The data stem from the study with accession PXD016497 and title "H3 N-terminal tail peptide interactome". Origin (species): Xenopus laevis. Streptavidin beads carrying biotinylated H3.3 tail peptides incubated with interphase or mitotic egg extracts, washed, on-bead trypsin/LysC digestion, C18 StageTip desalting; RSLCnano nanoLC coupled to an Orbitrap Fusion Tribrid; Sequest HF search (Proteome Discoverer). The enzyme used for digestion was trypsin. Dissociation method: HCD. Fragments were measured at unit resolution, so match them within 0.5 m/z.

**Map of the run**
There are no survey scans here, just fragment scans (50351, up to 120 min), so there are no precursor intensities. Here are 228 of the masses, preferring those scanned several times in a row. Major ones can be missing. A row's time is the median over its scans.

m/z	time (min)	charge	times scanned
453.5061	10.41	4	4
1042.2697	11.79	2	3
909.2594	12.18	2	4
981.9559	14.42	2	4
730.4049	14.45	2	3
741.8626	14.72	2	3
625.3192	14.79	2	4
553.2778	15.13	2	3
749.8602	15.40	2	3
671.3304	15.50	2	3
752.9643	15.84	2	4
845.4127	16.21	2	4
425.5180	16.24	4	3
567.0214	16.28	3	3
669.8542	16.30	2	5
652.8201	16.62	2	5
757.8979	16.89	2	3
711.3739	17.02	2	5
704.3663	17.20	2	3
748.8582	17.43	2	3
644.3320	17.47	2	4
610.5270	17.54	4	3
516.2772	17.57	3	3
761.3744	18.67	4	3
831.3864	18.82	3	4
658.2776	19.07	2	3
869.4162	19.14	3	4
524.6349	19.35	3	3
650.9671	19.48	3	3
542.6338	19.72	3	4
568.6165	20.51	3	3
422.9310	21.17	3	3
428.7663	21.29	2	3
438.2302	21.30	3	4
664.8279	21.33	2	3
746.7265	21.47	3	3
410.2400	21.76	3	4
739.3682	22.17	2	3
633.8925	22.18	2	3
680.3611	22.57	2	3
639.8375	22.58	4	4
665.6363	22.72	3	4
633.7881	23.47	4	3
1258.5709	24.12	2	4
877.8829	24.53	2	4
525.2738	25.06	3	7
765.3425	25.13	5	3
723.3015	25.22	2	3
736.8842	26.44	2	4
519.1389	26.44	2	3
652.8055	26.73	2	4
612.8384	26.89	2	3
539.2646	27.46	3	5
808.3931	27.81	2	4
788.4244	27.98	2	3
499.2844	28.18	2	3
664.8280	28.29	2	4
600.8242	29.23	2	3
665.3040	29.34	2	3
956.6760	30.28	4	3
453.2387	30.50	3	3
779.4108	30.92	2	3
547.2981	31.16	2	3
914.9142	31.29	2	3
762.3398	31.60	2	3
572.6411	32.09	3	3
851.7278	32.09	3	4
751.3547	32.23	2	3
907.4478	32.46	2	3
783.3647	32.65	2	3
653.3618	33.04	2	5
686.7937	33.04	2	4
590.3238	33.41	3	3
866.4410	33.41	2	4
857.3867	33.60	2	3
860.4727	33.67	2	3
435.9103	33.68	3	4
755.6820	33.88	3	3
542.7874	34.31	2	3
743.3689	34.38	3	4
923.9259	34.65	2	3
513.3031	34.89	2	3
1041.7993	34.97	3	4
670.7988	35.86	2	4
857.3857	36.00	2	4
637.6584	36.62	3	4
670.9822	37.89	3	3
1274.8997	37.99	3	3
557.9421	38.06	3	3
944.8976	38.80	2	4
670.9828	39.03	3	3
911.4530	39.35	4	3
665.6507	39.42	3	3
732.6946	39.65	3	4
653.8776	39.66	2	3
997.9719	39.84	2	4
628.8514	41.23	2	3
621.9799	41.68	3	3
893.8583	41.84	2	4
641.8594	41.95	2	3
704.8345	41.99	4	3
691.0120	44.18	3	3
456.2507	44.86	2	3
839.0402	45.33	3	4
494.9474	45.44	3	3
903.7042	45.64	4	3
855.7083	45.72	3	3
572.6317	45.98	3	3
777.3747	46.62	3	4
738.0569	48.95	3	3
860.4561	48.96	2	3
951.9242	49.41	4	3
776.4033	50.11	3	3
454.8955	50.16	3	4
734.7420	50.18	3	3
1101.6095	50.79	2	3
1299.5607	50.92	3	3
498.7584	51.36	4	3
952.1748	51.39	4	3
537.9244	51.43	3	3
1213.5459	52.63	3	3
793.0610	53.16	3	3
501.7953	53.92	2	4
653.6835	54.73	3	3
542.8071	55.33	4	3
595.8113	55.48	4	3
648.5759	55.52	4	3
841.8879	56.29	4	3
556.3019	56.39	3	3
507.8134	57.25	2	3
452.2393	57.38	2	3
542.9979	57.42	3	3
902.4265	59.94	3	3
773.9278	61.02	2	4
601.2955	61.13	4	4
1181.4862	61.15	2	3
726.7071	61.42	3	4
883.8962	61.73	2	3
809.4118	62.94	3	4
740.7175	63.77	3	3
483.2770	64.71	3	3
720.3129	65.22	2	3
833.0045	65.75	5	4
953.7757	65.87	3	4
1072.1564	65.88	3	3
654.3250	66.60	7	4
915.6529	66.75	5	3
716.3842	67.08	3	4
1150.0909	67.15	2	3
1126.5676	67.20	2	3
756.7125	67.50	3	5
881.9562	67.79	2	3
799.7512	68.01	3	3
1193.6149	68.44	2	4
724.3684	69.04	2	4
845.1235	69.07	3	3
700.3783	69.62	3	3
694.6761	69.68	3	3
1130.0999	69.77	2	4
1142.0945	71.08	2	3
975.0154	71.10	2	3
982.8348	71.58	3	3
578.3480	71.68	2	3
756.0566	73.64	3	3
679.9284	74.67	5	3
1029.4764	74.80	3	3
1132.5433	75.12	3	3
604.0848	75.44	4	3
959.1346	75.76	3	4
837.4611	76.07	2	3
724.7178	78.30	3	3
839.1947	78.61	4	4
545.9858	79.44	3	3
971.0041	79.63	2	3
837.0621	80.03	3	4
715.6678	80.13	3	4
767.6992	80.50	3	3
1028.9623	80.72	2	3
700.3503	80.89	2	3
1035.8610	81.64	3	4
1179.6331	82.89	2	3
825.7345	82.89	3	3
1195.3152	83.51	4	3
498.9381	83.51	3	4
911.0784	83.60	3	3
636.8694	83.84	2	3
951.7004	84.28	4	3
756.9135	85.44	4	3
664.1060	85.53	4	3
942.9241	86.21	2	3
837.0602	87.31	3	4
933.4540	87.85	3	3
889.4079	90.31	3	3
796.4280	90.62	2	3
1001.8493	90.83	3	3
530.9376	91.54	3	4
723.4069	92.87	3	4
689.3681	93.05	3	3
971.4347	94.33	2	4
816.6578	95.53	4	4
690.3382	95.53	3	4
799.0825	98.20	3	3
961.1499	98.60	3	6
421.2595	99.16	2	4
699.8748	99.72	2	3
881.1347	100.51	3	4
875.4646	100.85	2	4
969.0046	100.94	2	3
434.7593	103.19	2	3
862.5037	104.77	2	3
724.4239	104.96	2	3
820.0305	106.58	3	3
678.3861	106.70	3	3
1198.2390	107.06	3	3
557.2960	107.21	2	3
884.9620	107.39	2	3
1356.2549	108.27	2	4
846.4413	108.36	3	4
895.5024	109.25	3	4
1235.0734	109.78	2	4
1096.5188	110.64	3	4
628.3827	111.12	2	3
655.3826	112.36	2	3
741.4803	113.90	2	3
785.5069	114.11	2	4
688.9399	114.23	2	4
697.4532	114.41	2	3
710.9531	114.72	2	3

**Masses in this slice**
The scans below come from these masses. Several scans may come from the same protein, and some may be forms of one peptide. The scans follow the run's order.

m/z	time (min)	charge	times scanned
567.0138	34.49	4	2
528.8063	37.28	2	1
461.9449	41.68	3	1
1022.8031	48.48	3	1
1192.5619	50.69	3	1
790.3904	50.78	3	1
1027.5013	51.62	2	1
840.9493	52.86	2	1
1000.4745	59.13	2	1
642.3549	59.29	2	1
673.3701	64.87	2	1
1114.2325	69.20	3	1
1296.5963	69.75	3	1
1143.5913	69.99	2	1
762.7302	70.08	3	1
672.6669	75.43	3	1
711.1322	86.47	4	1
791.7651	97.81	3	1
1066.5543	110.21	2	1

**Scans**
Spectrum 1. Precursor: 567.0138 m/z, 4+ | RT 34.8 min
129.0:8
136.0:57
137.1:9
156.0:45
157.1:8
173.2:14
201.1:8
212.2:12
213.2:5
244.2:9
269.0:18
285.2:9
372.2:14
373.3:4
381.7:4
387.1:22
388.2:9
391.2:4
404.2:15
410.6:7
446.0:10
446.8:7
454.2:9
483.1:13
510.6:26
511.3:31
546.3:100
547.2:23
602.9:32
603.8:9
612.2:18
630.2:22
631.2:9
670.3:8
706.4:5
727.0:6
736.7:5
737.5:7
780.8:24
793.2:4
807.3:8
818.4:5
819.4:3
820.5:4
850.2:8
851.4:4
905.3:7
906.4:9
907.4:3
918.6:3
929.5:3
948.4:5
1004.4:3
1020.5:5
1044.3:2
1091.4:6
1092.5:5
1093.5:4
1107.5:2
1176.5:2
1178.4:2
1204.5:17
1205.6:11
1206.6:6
Candidate: SLFHNAHVNALPNGYEESEH
Confidence: firm
Could also be: -
From: Cytochrome c oxidase subunit (cox6a1.L, Q4FZP3)
Fragment annotation:
Imm-Y 136.0
y1 156.0
a2 173.2
b2 201.1
y2 285.2
y3 372.2
y3+i 373.3
b7²⁺ 404.2
y4-H2O or y8²⁺ 483.1
b9²⁺ 510.6
b10²⁺ 546.3
b11²⁺ 602.9
y5-H2O 612.2
y5 630.2
y5+i 631.2
b6 670.3
y6 793.2
b7 807.3
b15²⁺ 818.4
y7 850.2
y7+i 851.4
b8 906.4
b8+i 907.4
b9 1020.5
y9-NH3 1044.3
b10 1091.4
b10+i 1092.5
b11 1204.5
b11+i 1205.6

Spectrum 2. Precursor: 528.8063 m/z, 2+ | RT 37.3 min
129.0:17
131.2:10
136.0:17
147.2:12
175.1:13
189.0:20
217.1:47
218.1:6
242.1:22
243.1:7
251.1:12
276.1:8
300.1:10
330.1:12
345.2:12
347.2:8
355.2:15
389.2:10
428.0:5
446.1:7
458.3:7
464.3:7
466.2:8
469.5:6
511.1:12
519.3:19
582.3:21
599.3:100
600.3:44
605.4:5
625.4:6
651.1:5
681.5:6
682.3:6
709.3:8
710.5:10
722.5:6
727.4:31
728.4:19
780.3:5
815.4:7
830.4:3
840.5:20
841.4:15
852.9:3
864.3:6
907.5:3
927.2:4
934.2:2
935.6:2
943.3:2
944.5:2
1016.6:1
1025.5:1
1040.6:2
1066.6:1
Candidate: SEIQPLLTR
Confidence: firm
Could also be: -
From: protein PRRC2C isoform X1 (prrc2c.L, A0A8J0UXG1)
Fragment annotation:
y1 175.1
a2 189.0
b2 217.1
y2 276.1
y5²⁺ 300.1
b3 330.1
y6-H2O²⁺ 355.2
y3 389.2
b4 458.3
y5-NH3 582.3
y5 599.3
y5+i 600.3
y6-H2O 709.3
y6-NH3 710.5
y6 727.4
y6+i 728.4
y7 840.5

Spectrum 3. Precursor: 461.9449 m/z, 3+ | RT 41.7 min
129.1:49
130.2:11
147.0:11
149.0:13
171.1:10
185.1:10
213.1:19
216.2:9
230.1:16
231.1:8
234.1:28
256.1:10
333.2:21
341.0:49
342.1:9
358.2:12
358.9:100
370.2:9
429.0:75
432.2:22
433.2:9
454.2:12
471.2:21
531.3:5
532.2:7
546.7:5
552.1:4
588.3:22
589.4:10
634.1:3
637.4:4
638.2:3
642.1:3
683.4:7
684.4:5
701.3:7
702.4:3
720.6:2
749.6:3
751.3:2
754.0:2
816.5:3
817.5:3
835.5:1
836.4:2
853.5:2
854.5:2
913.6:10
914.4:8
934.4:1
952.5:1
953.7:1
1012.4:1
Candidate: TQKIPDLGVVVSK
Confidence: firm
Could also be: -
From: protein PRRC2C isoform X1 (prrc2c.L, A0A8J0UXG1)
Fragment annotation:
y1-H2O 129.1
y1 147.0
b2-NH3 213.1
y2-H2O 216.2
b2 230.1
y2 234.1
y3 333.2
b3 358.2
y4 432.2
y4+i 433.2
b4-NH3 454.2
b4 471.2
y5 531.3
y6 588.3
y6+i 589.4
y12²⁺ 642.1
b6 683.4
y7 701.3
y7+i 702.4
y8 816.5
b8 853.5
y9 913.6
b9 952.5

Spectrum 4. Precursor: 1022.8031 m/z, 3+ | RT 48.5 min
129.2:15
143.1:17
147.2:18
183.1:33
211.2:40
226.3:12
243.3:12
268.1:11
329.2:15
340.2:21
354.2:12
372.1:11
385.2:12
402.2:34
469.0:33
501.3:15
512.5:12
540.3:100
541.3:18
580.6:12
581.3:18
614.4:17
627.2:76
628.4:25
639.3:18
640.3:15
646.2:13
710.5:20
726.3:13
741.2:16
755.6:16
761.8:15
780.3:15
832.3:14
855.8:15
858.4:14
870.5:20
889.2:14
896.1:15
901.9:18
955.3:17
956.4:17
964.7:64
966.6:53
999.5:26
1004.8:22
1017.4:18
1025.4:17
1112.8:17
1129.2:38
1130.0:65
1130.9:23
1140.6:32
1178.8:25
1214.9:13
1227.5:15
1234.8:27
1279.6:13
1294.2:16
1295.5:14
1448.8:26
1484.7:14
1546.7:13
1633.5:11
Candidate: AVPIEEAVSSSTGEAGPSCSSS[+79.9663]PTKPQPASK
Confidence: tentative
Could also be: AVPIEEAVSSSTGEAGPSCSS[+79.9663]SPTKPQPASK [speculative]; AVPIEEAVSSSTGEAGPS[+79.9663]CSSSPTKPQPASK [speculative]; AVPIEEAVSSSTGEAGPSCSSSPT[+79.9663]KPQPASK [speculative]
From: Protein phosphatase 1G (ppm1g.S, Q7ZYR7), if the peptide is right
Fragment annotation, taking the likeliest candidate:
a2 143.1
y1 147.2
b3 268.1
y4-NH3 385.2
y4 402.2
y6 627.2
y6+i 628.4
b6 639.3
b7 710.5
y7 755.6
y17²⁺ 855.8
b21-H2O²⁺ 964.7
y30-H3PO4³⁺ or y29³⁺ 966.6
y23²⁺ 1129.2
y24²⁺ 1178.8
y25²⁺ 1214.9
y29²⁺ 1448.8
y14 1484.7

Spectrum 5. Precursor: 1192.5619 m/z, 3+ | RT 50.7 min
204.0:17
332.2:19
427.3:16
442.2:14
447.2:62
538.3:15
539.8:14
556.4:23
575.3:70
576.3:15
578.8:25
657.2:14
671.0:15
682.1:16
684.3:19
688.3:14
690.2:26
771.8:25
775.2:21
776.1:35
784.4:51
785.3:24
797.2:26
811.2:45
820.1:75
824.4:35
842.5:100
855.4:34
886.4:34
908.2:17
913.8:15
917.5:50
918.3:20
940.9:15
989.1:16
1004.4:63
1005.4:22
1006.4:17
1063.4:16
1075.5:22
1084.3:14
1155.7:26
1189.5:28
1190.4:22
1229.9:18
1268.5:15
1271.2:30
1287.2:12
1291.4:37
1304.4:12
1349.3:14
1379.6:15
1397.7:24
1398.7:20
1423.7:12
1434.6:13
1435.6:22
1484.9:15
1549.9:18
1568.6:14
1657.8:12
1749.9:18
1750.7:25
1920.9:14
Candidate: EGGGRNLGTPSELESTAAVAEDGSTNASGTAIQDQGK
Confidence: firm
Could also be: -
From: protein PRRC2C isoform X1 (prrc2c.L, A0A8J0UXG1)
Fragment annotation:
y2 204.0
y3 332.2
y4 447.2
y11²⁺ 538.3
y5 575.3
y5+i 576.3
b7 684.3
y6 688.3
b9-H2O 824.4
b9 842.5
b18-H2O²⁺ 855.4
b19²⁺ 913.8
y9 917.5
y9+i 918.3
y10 1004.4
y10+i 1005.4
y11 1075.5
b12 1155.7
y12 1189.5
y12+i 1190.4
b13 1268.5
b14-H2O 1379.6
b14 1397.7
b14+i 1398.7
y15 1434.6
b31-H2O²⁺ 1435.6
y16 1549.9
b16-NH3 1568.6
y34-H2O²⁺ 1657.8
y18 1749.9

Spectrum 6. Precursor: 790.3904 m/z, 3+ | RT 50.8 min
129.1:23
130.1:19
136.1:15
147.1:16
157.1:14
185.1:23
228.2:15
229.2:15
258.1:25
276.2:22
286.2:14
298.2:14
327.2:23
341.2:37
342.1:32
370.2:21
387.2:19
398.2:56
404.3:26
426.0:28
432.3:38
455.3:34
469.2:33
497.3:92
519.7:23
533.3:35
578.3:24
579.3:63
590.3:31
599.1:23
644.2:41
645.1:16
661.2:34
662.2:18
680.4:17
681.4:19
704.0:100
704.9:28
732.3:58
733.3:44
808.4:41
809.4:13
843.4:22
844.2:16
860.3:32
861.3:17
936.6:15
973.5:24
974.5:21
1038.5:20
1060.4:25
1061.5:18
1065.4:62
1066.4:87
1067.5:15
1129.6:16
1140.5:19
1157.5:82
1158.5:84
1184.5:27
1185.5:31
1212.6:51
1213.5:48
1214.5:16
Candidate: VNRYFQQEFPSLQAAGEQEK
Confidence: firm
Could also be: -
From: protein PRRC2C isoform X1 (prrc2c.L, A0A8J0UXG1)
Fragment annotation:
y1-H2O 129.1
Imm-Y 136.1
y1 147.1
y2 276.2
b5²⁺ 341.2
b3 370.2
y3-NH3 387.2
y3 404.3
b7²⁺ 469.2
y4 or b4 533.3
y11²⁺ 579.3
y5 590.3
y6 661.2
y6+i 662.2
b5 680.4
y7 732.3
b6 808.4
b6+i 809.4
y8-NH3 843.4
y8-NH3+i 844.2
y8 860.3
y8+i 861.3
y9 973.5
b18-H2O²⁺ 1038.5
y10 1060.4
y10+i 1061.5
b8 1065.4
y11 1157.5
b9 1212.6
b9+i 1213.5

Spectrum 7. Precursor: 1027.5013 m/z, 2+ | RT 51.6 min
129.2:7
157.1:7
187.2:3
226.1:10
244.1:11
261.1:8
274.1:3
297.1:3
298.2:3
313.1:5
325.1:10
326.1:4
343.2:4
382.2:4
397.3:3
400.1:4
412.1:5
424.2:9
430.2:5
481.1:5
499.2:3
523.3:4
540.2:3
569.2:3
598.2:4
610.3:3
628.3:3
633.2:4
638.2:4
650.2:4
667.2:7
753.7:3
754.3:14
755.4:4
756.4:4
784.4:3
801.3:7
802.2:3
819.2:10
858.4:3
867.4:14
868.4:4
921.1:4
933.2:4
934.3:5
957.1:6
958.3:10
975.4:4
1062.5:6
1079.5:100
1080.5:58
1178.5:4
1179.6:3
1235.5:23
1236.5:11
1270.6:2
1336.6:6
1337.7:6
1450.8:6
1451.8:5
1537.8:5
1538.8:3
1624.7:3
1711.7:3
Candidate: GVSVSSSNTGVPDISGSVYNK
Confidence: firm
Could also be: -
From: UBA domain-containing protein (XELAEV_18000138mg, A0A974BQT3)
Fragment annotation:
b2 157.1
b3-H2O 226.1
b3 244.1
y2 261.1
b4-H2O 325.1
b4 343.2
b5-H2O 412.1
y3 424.2
b5 430.2
b6-H2O 499.2
y4 523.3
y10²⁺ 540.2
y5 610.3
y6-NH3 650.2
y6 667.2
y7 754.3
y7+i 755.4
b9-H2O 801.3
b9 819.2
b10-H2O 858.4
y8 867.4
y8+i 868.4
b11 975.4
y10-NH3 1062.5
y10 1079.5
y10+i 1080.5
y11 1178.5
y11+i 1179.6
y12 1235.5
y12+i 1236.5
y13 1336.6
y13+i 1337.7
y14 1450.8
y14+i 1451.8
y15 1537.8
y15+i 1538.8
y16 1624.7
y17 1711.7

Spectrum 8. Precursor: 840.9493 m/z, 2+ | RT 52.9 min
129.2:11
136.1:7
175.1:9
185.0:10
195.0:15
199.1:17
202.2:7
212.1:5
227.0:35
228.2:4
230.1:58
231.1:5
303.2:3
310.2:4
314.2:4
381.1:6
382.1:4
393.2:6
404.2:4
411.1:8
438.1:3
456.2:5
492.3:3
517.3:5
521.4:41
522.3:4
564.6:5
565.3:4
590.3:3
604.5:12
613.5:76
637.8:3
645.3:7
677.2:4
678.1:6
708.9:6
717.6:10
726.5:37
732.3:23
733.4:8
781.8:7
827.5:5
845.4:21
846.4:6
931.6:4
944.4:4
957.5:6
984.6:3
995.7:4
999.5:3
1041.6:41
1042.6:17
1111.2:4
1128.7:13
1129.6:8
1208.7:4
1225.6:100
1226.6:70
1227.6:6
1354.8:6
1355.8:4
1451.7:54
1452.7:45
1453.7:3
Candidate: TQPEPSPVLSQLTQR
Confidence: firm
Could also be: -
From: UBA domain-containing protein (XELAEV_18000138mg, A0A974BQT3)
Fragment annotation:
y1 175.1
a2 202.2
b2-H2O 212.1
b2 230.1
y2 303.2
b3-NH3 310.2
y3 404.2
b4-H2O 438.1
b4 456.2
y4 517.3
y9²⁺ 521.4
y11-H2O²⁺ 604.5
y11²⁺ 613.5
y5 645.3
y13-H2O²⁺ 717.6
y13²⁺ 726.5
y6 732.3
y6+i 733.4
y7-H2O 827.5
y7 845.4
y7+i 846.4
y8 944.4
y9 1041.6
y9+i 1042.6
y10 1128.7
y10+i 1129.6
y11-NH3 1208.7
y11 1225.6
y11+i 1226.6
y12 1354.8
y12+i 1355.8
y13 1451.7
y13+i 1452.7

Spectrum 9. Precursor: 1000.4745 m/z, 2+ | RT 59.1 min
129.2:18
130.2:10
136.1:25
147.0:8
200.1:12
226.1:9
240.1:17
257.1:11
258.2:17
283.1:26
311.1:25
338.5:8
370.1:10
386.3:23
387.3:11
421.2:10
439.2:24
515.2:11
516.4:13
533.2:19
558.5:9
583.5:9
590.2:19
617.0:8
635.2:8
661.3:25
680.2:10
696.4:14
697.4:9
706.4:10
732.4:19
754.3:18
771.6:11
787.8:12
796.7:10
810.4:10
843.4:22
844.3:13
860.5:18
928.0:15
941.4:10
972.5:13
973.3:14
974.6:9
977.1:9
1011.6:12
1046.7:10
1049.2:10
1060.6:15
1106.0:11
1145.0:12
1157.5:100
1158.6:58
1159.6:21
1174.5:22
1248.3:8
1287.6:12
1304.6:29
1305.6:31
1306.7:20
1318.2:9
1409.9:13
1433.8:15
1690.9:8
Compared with scan 6, this peptide measures about 369.21 Da lighter. Recurring here: scan 6's y1, y5, y6, y7, y8, y9, y10 and y11. Shifted by that mass: that scan's b5 to 311.1 (b2 here), b6 to 439.2 (b3 here), b8 to 696.4 (b5 here), b9 to 843.4 (b6 here).
Candidate: YFQQEFPSLQAAGEQEK
Confidence: firm
Could also be: -
From: protein PRRC2C isoform X1 (prrc2c.L, A0A8J0UXG1)
Fragment annotation:
y1-H2O 129.2
y1 147.0
y2-H2O 258.2
a2 283.1
b2 311.1
b3-H2O 421.2
b3 439.2
y4-H2O 515.2
y4 533.2
y5 590.2
y6 661.3
b5 696.4
y7 732.4
b6 843.4
b6+i 844.3
y8 860.5
y9 973.3
y10 1060.6
y11 1157.5
y11+i 1158.6
y12-NH3 1287.6
y12 1304.6
y13 1433.8

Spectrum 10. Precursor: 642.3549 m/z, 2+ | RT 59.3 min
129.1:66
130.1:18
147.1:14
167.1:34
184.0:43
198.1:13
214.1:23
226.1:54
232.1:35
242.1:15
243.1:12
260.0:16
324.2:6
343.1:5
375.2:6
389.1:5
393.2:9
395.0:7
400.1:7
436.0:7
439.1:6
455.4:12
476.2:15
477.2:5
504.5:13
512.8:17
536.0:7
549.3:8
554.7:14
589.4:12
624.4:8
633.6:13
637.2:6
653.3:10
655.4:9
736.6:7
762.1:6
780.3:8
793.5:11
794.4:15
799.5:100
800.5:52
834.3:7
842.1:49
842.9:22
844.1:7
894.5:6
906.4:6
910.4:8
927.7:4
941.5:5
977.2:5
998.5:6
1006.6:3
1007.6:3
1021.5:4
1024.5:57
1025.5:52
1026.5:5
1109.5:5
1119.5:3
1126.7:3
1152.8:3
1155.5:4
Candidate: QMPQPLLSLEK
Confidence: firm
Could also be: -
From: protein PRRC2C isoform X1 (prrc2c.L, A0A8J0UXG1)
Fragment annotation:
y1-H2O 129.1
y1 147.1
a2 232.1
b2-H2O 242.1
b2 260.0
y3 389.1
y7²⁺ 400.1
y8-H2O²⁺ 455.4
y4 476.2
y4+i 477.2
y9²⁺ 512.8
y5 589.4
p-H2O²⁺ 633.6
y7 799.5
y7+i 800.5
y8-NH3 910.4
y9-H2O 1006.6
y9-NH3 1007.6
y9 1024.5
b10-H2O 1119.5
y10 1155.5

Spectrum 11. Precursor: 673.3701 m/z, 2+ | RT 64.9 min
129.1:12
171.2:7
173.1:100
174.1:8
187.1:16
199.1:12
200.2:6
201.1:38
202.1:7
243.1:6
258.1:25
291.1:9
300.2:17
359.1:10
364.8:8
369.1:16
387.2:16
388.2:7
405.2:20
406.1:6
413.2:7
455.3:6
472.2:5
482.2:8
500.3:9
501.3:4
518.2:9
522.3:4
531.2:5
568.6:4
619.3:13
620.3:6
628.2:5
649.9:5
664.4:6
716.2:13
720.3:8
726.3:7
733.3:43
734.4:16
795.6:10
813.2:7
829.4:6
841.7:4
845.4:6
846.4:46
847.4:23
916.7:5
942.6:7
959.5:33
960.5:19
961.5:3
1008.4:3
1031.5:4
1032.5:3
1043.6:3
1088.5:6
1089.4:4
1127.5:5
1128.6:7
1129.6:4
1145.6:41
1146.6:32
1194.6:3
Candidate: SLGELINTLNSGK
Confidence: firm
Could also be: -
From: Triosephosphate isomerase (tpi1, Q7ZWN5)
Fragment annotation:
y1-H2O 129.1
a2 173.1
y2-NH3 187.1
b2 201.1
b3 258.1
y3 291.1
a4 359.1
b4-H2O 369.1
b4 387.2
y4 405.2
y4+i 406.1
a5 472.2
b5-H2O 482.2
b5 500.3
y5 518.2
y6 619.3
y6+i 620.3
p-H2O²⁺ 664.4
y7-NH3 716.2
y7 733.3
y7+i 734.4
y8-NH3 829.4
y8 846.4
y8+i 847.4
y9 959.5
y9+i 960.5
y10 1088.5
y10+i 1089.4
y11-H2O 1127.5
y11-NH3 1128.6
y11-NH3+i 1129.6
y11 1145.6
y11+i 1146.6

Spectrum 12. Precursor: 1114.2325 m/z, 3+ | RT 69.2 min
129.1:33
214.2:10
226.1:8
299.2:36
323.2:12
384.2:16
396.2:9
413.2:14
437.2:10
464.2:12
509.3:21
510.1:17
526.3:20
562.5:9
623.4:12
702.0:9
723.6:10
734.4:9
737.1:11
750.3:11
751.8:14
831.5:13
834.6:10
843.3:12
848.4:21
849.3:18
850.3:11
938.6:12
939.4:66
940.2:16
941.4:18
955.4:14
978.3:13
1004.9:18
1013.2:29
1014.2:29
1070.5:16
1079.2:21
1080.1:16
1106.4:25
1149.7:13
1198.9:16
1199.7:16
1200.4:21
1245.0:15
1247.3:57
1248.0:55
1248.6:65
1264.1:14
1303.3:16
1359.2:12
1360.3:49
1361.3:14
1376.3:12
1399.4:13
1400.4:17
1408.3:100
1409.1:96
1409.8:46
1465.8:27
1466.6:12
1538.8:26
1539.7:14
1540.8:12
Candidate: LGQINPPQPPSSSAWNKPLTGFVSSGTQETSK
Confidence: good
Could also be: -
From: protein PRRC2C isoform X1 (prrc2c.L, A0A8J0UXG1)
Fragment annotation:
y1-H2O 129.1
b3 299.2
a4 384.2
y4 464.2
b5-NH3 509.3
b5 526.3
b6 623.4
y7 750.3
b8-NH3 831.5
b8 848.4
y27³⁺ 939.4
y21²⁺ 1106.4
y23²⁺ 1198.9
y24²⁺ 1247.3
y27-H2O²⁺ 1399.4
y27²⁺ 1408.3
y15 1538.8
y15+i 1539.7

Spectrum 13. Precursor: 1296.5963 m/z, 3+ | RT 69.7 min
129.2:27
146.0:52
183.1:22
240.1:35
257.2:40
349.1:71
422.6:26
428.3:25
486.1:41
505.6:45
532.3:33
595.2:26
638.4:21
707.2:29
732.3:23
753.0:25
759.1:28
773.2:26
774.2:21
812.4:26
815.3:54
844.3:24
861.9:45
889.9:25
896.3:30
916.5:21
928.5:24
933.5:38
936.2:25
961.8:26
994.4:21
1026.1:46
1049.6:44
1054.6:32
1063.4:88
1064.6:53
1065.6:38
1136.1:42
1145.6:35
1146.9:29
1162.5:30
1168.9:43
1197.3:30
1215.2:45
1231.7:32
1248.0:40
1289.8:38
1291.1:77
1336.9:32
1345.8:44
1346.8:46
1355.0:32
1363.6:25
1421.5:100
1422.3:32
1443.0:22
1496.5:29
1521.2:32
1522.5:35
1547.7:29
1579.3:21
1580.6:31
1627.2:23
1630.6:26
Candidate: QQSGTETDTVTFEASQQQQNFGEALVFTNSQHSSR
Confidence: good
Could also be: -
From: UBA domain-containing protein (XELAEV_18000138mg, A0A974BQT3)
Fragment annotation:
b2²⁺ 129.2
b2-NH3 240.1
b2 257.2
y3 349.1
y4 486.1
y9²⁺ 532.3
y11²⁺ 638.4
b7 732.3
y7 815.3
y8 916.5
y17²⁺ 961.8
y9 1063.4
y9+i 1064.6
y10 1162.5
y21²⁺ 1197.3
y12 1346.8
b25²⁺ 1363.6
y25²⁺ 1421.5
y27²⁺ 1521.2

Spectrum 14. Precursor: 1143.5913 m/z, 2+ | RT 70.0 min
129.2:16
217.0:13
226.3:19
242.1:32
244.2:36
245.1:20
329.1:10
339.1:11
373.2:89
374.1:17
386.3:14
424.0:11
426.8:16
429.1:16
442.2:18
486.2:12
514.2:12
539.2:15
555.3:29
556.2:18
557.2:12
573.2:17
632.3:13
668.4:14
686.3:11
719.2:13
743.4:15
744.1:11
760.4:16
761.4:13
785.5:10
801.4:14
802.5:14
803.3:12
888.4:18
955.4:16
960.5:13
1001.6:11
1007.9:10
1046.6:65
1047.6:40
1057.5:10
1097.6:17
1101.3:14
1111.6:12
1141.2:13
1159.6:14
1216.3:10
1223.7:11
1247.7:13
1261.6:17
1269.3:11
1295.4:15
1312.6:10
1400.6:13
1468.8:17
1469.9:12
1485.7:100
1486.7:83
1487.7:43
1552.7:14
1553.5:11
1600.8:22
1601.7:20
Candidate: MLQLSLDPQTISAQQTQQQK
Confidence: firm
Could also be: -
From: UBA domain-containing protein (XELAEV_18000138mg, A0A974BQT3)
Fragment annotation:
a2 217.0
b2 245.1
b3 373.2
b3+i 374.1
b4 486.2
b5-H2O 555.3
b5 573.2
y5 632.3
b6-H2O 668.4
b6 686.3
y6-NH3 or y13²⁺ 743.4
y6 760.4
b7 801.4
y7 888.4
y9 1046.6
y9+i 1047.6
y10 1159.6
b11-NH3 1223.7
y13 1485.7
y13+i 1486.7
y14 1600.8
y14+i 1601.7

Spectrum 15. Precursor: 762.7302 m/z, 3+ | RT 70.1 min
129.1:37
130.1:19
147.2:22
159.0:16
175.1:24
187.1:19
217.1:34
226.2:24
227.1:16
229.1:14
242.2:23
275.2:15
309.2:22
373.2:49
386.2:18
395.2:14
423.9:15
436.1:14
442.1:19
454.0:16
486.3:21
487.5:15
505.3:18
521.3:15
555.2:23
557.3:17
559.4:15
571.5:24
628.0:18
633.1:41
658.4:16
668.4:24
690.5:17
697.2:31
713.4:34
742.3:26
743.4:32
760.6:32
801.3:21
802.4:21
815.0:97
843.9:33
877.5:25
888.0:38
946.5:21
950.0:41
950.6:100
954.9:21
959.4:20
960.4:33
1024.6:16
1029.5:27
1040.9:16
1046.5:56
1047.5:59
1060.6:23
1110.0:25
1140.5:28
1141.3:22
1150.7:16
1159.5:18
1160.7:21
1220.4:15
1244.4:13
Same neutral mass as scan 14, at another charge and at about the same time. The peaks in common include that scan's b3, b4, y6, y9 and y10.
Candidate: MLQLSLDPQTISAQQTQQQK
Confidence: firm
Could also be: -
From: UBA domain-containing protein (XELAEV_18000138mg, A0A974BQT3)
Fragment annotation:
y1-H2O 129.1
y1 147.2
a2 217.1
y2 275.2
b3 373.2
y3-NH3 386.2
b4 486.3
b5-H2O or b10-H2O²⁺ 555.2
a6 658.4
b6-H2O 668.4
y6-H2O 742.3
y13²⁺ 743.4
y6 760.6
b7 or y14²⁺ 801.3
y8 959.4
y9-NH3 1029.5
y9 1046.5
y10 1159.5

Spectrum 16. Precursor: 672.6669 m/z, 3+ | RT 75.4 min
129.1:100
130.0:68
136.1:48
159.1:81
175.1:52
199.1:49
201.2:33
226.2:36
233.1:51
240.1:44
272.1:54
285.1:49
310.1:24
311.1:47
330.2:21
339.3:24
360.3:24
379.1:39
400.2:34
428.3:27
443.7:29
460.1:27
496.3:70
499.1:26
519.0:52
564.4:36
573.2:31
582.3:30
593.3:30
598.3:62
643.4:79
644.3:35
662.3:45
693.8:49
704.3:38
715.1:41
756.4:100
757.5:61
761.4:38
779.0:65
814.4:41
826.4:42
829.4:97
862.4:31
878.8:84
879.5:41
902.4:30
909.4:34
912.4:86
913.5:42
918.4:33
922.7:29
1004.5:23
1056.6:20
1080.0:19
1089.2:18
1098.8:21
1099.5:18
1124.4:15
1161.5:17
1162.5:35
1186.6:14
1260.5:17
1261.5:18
Candidate: FHDFLGNSWGVLFSHPR
Confidence: firm
Could also be: -
From: Peroxiredoxin-6 (prdx6.S, Q7SYQ4)
Fragment annotation:
Imm-W 159.1
y1 175.1
y2 272.1
b2 285.1
b3 400.2
b8²⁺ 460.1
y4 496.3
b15³⁺ 582.3
y10²⁺ 593.3
y5 643.4
y5+i 644.3
y6 756.4
y6+i 757.5
b13²⁺ 761.4
y8 912.4
y8+i 913.5
b8 918.4
b10 1161.5
b11 1260.5

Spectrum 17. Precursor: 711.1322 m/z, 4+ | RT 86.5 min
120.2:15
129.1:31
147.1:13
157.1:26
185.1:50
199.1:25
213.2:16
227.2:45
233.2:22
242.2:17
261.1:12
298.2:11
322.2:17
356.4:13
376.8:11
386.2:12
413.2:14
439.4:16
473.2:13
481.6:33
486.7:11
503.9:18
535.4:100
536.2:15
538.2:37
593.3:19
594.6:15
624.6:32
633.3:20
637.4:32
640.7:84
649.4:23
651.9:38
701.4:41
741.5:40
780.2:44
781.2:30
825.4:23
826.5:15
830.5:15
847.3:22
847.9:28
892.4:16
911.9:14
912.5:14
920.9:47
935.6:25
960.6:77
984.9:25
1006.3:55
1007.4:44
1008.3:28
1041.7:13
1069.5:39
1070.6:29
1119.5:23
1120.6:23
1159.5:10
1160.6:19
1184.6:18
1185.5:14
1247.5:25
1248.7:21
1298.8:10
Candidate: AFREEFPELQIAILDPEELKSPAAK
Confidence: firm
Could also be: -
From: MGC86379 protein (pbdc1.S, Q66IP4)
Fragment annotation:
Imm-F 120.2
y1-H2O 129.1
y1 147.1
y4 386.2
b7²⁺ 439.4
y5 473.2
y9²⁺ 486.7
b8²⁺ or b4 503.9
y10²⁺ 535.4
b10²⁺ 624.6
b5 633.3
y12²⁺ 649.4
y14²⁺ 741.5
b6 or y21³⁺ 780.2
y8-H2O 825.4
y8-H2O+i 826.5
b16²⁺ 935.6
b8 1006.3
b8+i 1007.4
y10 1069.5
y10+i 1070.6
b9 1119.5
y11 1184.6
y11+i 1185.5
b10 1247.5
b10+i 1248.7

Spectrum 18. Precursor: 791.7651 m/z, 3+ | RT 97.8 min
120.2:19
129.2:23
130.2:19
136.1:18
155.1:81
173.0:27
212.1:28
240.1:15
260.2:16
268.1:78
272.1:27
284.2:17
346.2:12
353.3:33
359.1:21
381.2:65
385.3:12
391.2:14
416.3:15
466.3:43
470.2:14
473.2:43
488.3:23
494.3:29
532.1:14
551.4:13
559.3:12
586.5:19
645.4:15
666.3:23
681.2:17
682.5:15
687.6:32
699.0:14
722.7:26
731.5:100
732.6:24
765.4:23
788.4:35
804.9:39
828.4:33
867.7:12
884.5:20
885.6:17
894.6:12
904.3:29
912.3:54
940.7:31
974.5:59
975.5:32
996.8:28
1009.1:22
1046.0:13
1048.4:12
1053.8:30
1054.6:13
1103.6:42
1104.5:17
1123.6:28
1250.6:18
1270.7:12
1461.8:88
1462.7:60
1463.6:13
Candidate: PGILLGDVFPNFEADTTIGRIK
Confidence: firm
Could also be: -
From: Peroxiredoxin-6 (prdx6.S, Q7SYQ4)
Fragment annotation:
y1-H2O 129.2
b2 155.1
a3 240.1
y2 260.2
b3 268.1
b4 381.2
y3 416.3
a5 466.3
y4 473.2
y13³⁺ or y9²⁺ 488.3
b5 494.3
b6 551.4
y5 586.5
b7 666.3
y13²⁺ 731.5
b8 765.4
y7 788.4
y14²⁺ 804.9
b17²⁺ 894.6
y16²⁺ 912.3
y17²⁺ 940.7
y9 974.5
y9+i 975.5
y18²⁺ 996.8
y19²⁺ 1053.8
y10 1103.6
y10+i 1104.5
b11 1123.6
y11 1250.6
b12 1270.7
y13 1461.8
y13+i 1462.7

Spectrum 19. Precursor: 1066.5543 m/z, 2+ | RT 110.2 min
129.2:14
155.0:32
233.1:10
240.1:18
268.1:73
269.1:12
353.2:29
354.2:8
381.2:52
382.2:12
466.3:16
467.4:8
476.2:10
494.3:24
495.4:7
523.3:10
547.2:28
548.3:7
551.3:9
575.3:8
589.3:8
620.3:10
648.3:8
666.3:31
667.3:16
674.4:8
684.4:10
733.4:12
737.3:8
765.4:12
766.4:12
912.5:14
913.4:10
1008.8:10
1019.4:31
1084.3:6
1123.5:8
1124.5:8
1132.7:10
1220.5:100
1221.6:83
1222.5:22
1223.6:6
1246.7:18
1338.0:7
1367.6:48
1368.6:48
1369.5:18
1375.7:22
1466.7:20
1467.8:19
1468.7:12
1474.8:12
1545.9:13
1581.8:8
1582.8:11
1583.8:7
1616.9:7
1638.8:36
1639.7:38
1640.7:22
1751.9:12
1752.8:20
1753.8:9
Against scan 18, this peptide measures about 241.18 Da lighter. Shared peaks include scan 18's b2, b3, b4, b5, b6, b7 and b8. Moved by the same mass, divided by the ion's charge: that scan's y7 to 547.2 (y5 here), y9 to 733.4 (y7 here), y13 to 1220.5 (y11 here), y14²⁺ to 684.4 (y12²⁺ here).
Candidate: PGILLGDVFPNFEADTTIGR
Confidence: firm
Could also be: -
From: Peroxiredoxin-6 (prdx6.S, Q7SYQ4)
Fragment annotation:
b2 155.0
a3 240.1
b3 268.1
a4 353.2
b4 381.2
b4+i 382.2
a5 466.3
b5-H2O 476.2
b5 494.3
b5+i 495.4
a6 523.3
y5 547.2
y5+i 548.3
b6 551.3
b7-H2O 648.3
b7 666.3
b7+i 667.3
y12²⁺ 684.4
y7 733.4
a8 737.3
b8 765.4
b9 912.5
b9+i 913.4
y11 1220.5
y11+i 1221.6
y12 1367.6
y12+i 1368.6
y13 1466.7
y13+i 1467.8
y14 1581.8
y15 1638.8
y15+i 1639.7
y16 1751.9

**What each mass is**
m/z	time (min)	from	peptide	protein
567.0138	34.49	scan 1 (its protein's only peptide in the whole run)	SLFHNAHVNALPNGYEESEH	cox6a1.L (rests on one peptide)
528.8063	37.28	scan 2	SEIQPLLTR	prrc2c.L
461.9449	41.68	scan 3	TQKIPDLGVVVSK	prrc2c.L
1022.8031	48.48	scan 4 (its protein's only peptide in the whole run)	AVPIEEAVSSSTGEAGPSCSSS[+79.9663]PTKPQPASK (only a guess)	ppm1g.S, if the peptide is right (rests on one peptide)
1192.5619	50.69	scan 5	EGGGRNLGTPSELESTAAVAEDGSTNASGTAIQDQGK	prrc2c.L
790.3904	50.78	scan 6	VNRYFQQEFPSLQAAGEQEK	prrc2c.L
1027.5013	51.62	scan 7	GVSVSSSNTGVPDISGSVYNK	UBA domain-containing protein (A0A974BQT3)
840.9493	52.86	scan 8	TQPEPSPVLSQLTQR	UBA domain-containing protein (A0A974BQT3)
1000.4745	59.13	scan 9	YFQQEFPSLQAAGEQEK	prrc2c.L
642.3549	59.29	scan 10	QMPQPLLSLEK	prrc2c.L
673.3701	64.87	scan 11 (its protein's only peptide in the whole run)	SLGELINTLNSGK	tpi1 (rests on one peptide)
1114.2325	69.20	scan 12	LGQINPPQPPSSSAWNKPLTGFVSSGTQETSK	prrc2c.L
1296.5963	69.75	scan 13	QQSGTETDTVTFEASQQQQNFGEALVFTNSQHSSR	UBA domain-containing protein (A0A974BQT3)
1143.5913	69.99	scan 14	MLQLSLDPQTISAQQTQQQK	UBA domain-containing protein (A0A974BQT3)
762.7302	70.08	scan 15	MLQLSLDPQTISAQQTQQQK	UBA domain-containing protein (A0A974BQT3)
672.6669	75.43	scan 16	FHDFLGNSWGVLFSHPR	prdx6.S
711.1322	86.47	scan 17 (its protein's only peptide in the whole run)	AFREEFPELQIAILDPEELKSPAAK	pbdc1.S (rests on one peptide)
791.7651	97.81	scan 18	PGILLGDVFPNFEADTTIGRIK	prdx6.S
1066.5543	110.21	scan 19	PGILLGDVFPNFEADTTIGR	prdx6.S

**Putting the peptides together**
- Scans 2, 3, 5, 6, 9, 10 and 12: 7 peptides of protein PRRC2C isoform X1 (prrc2c.L, A0A8J0UXG1). These scans cover residues 142-161, 189-225, 425-435, 938-946, 1865-1896 and 1954-1966 of its 2773 residues.
- Scans 7, 8, 13, 14 and 15: 4 peptides of UBA domain-containing protein (XELAEV_18000138mg, A0A974BQT3). These scans cover residues 353-387, 479-493, 528-547 and 1067-1087 of its 1184 residues.
- Scans 16, 18 and 19: 3 peptides of Peroxiredoxin-6 (prdx6.S, Q7SYQ4). These scans cover residues 2-40 of its 224 residues.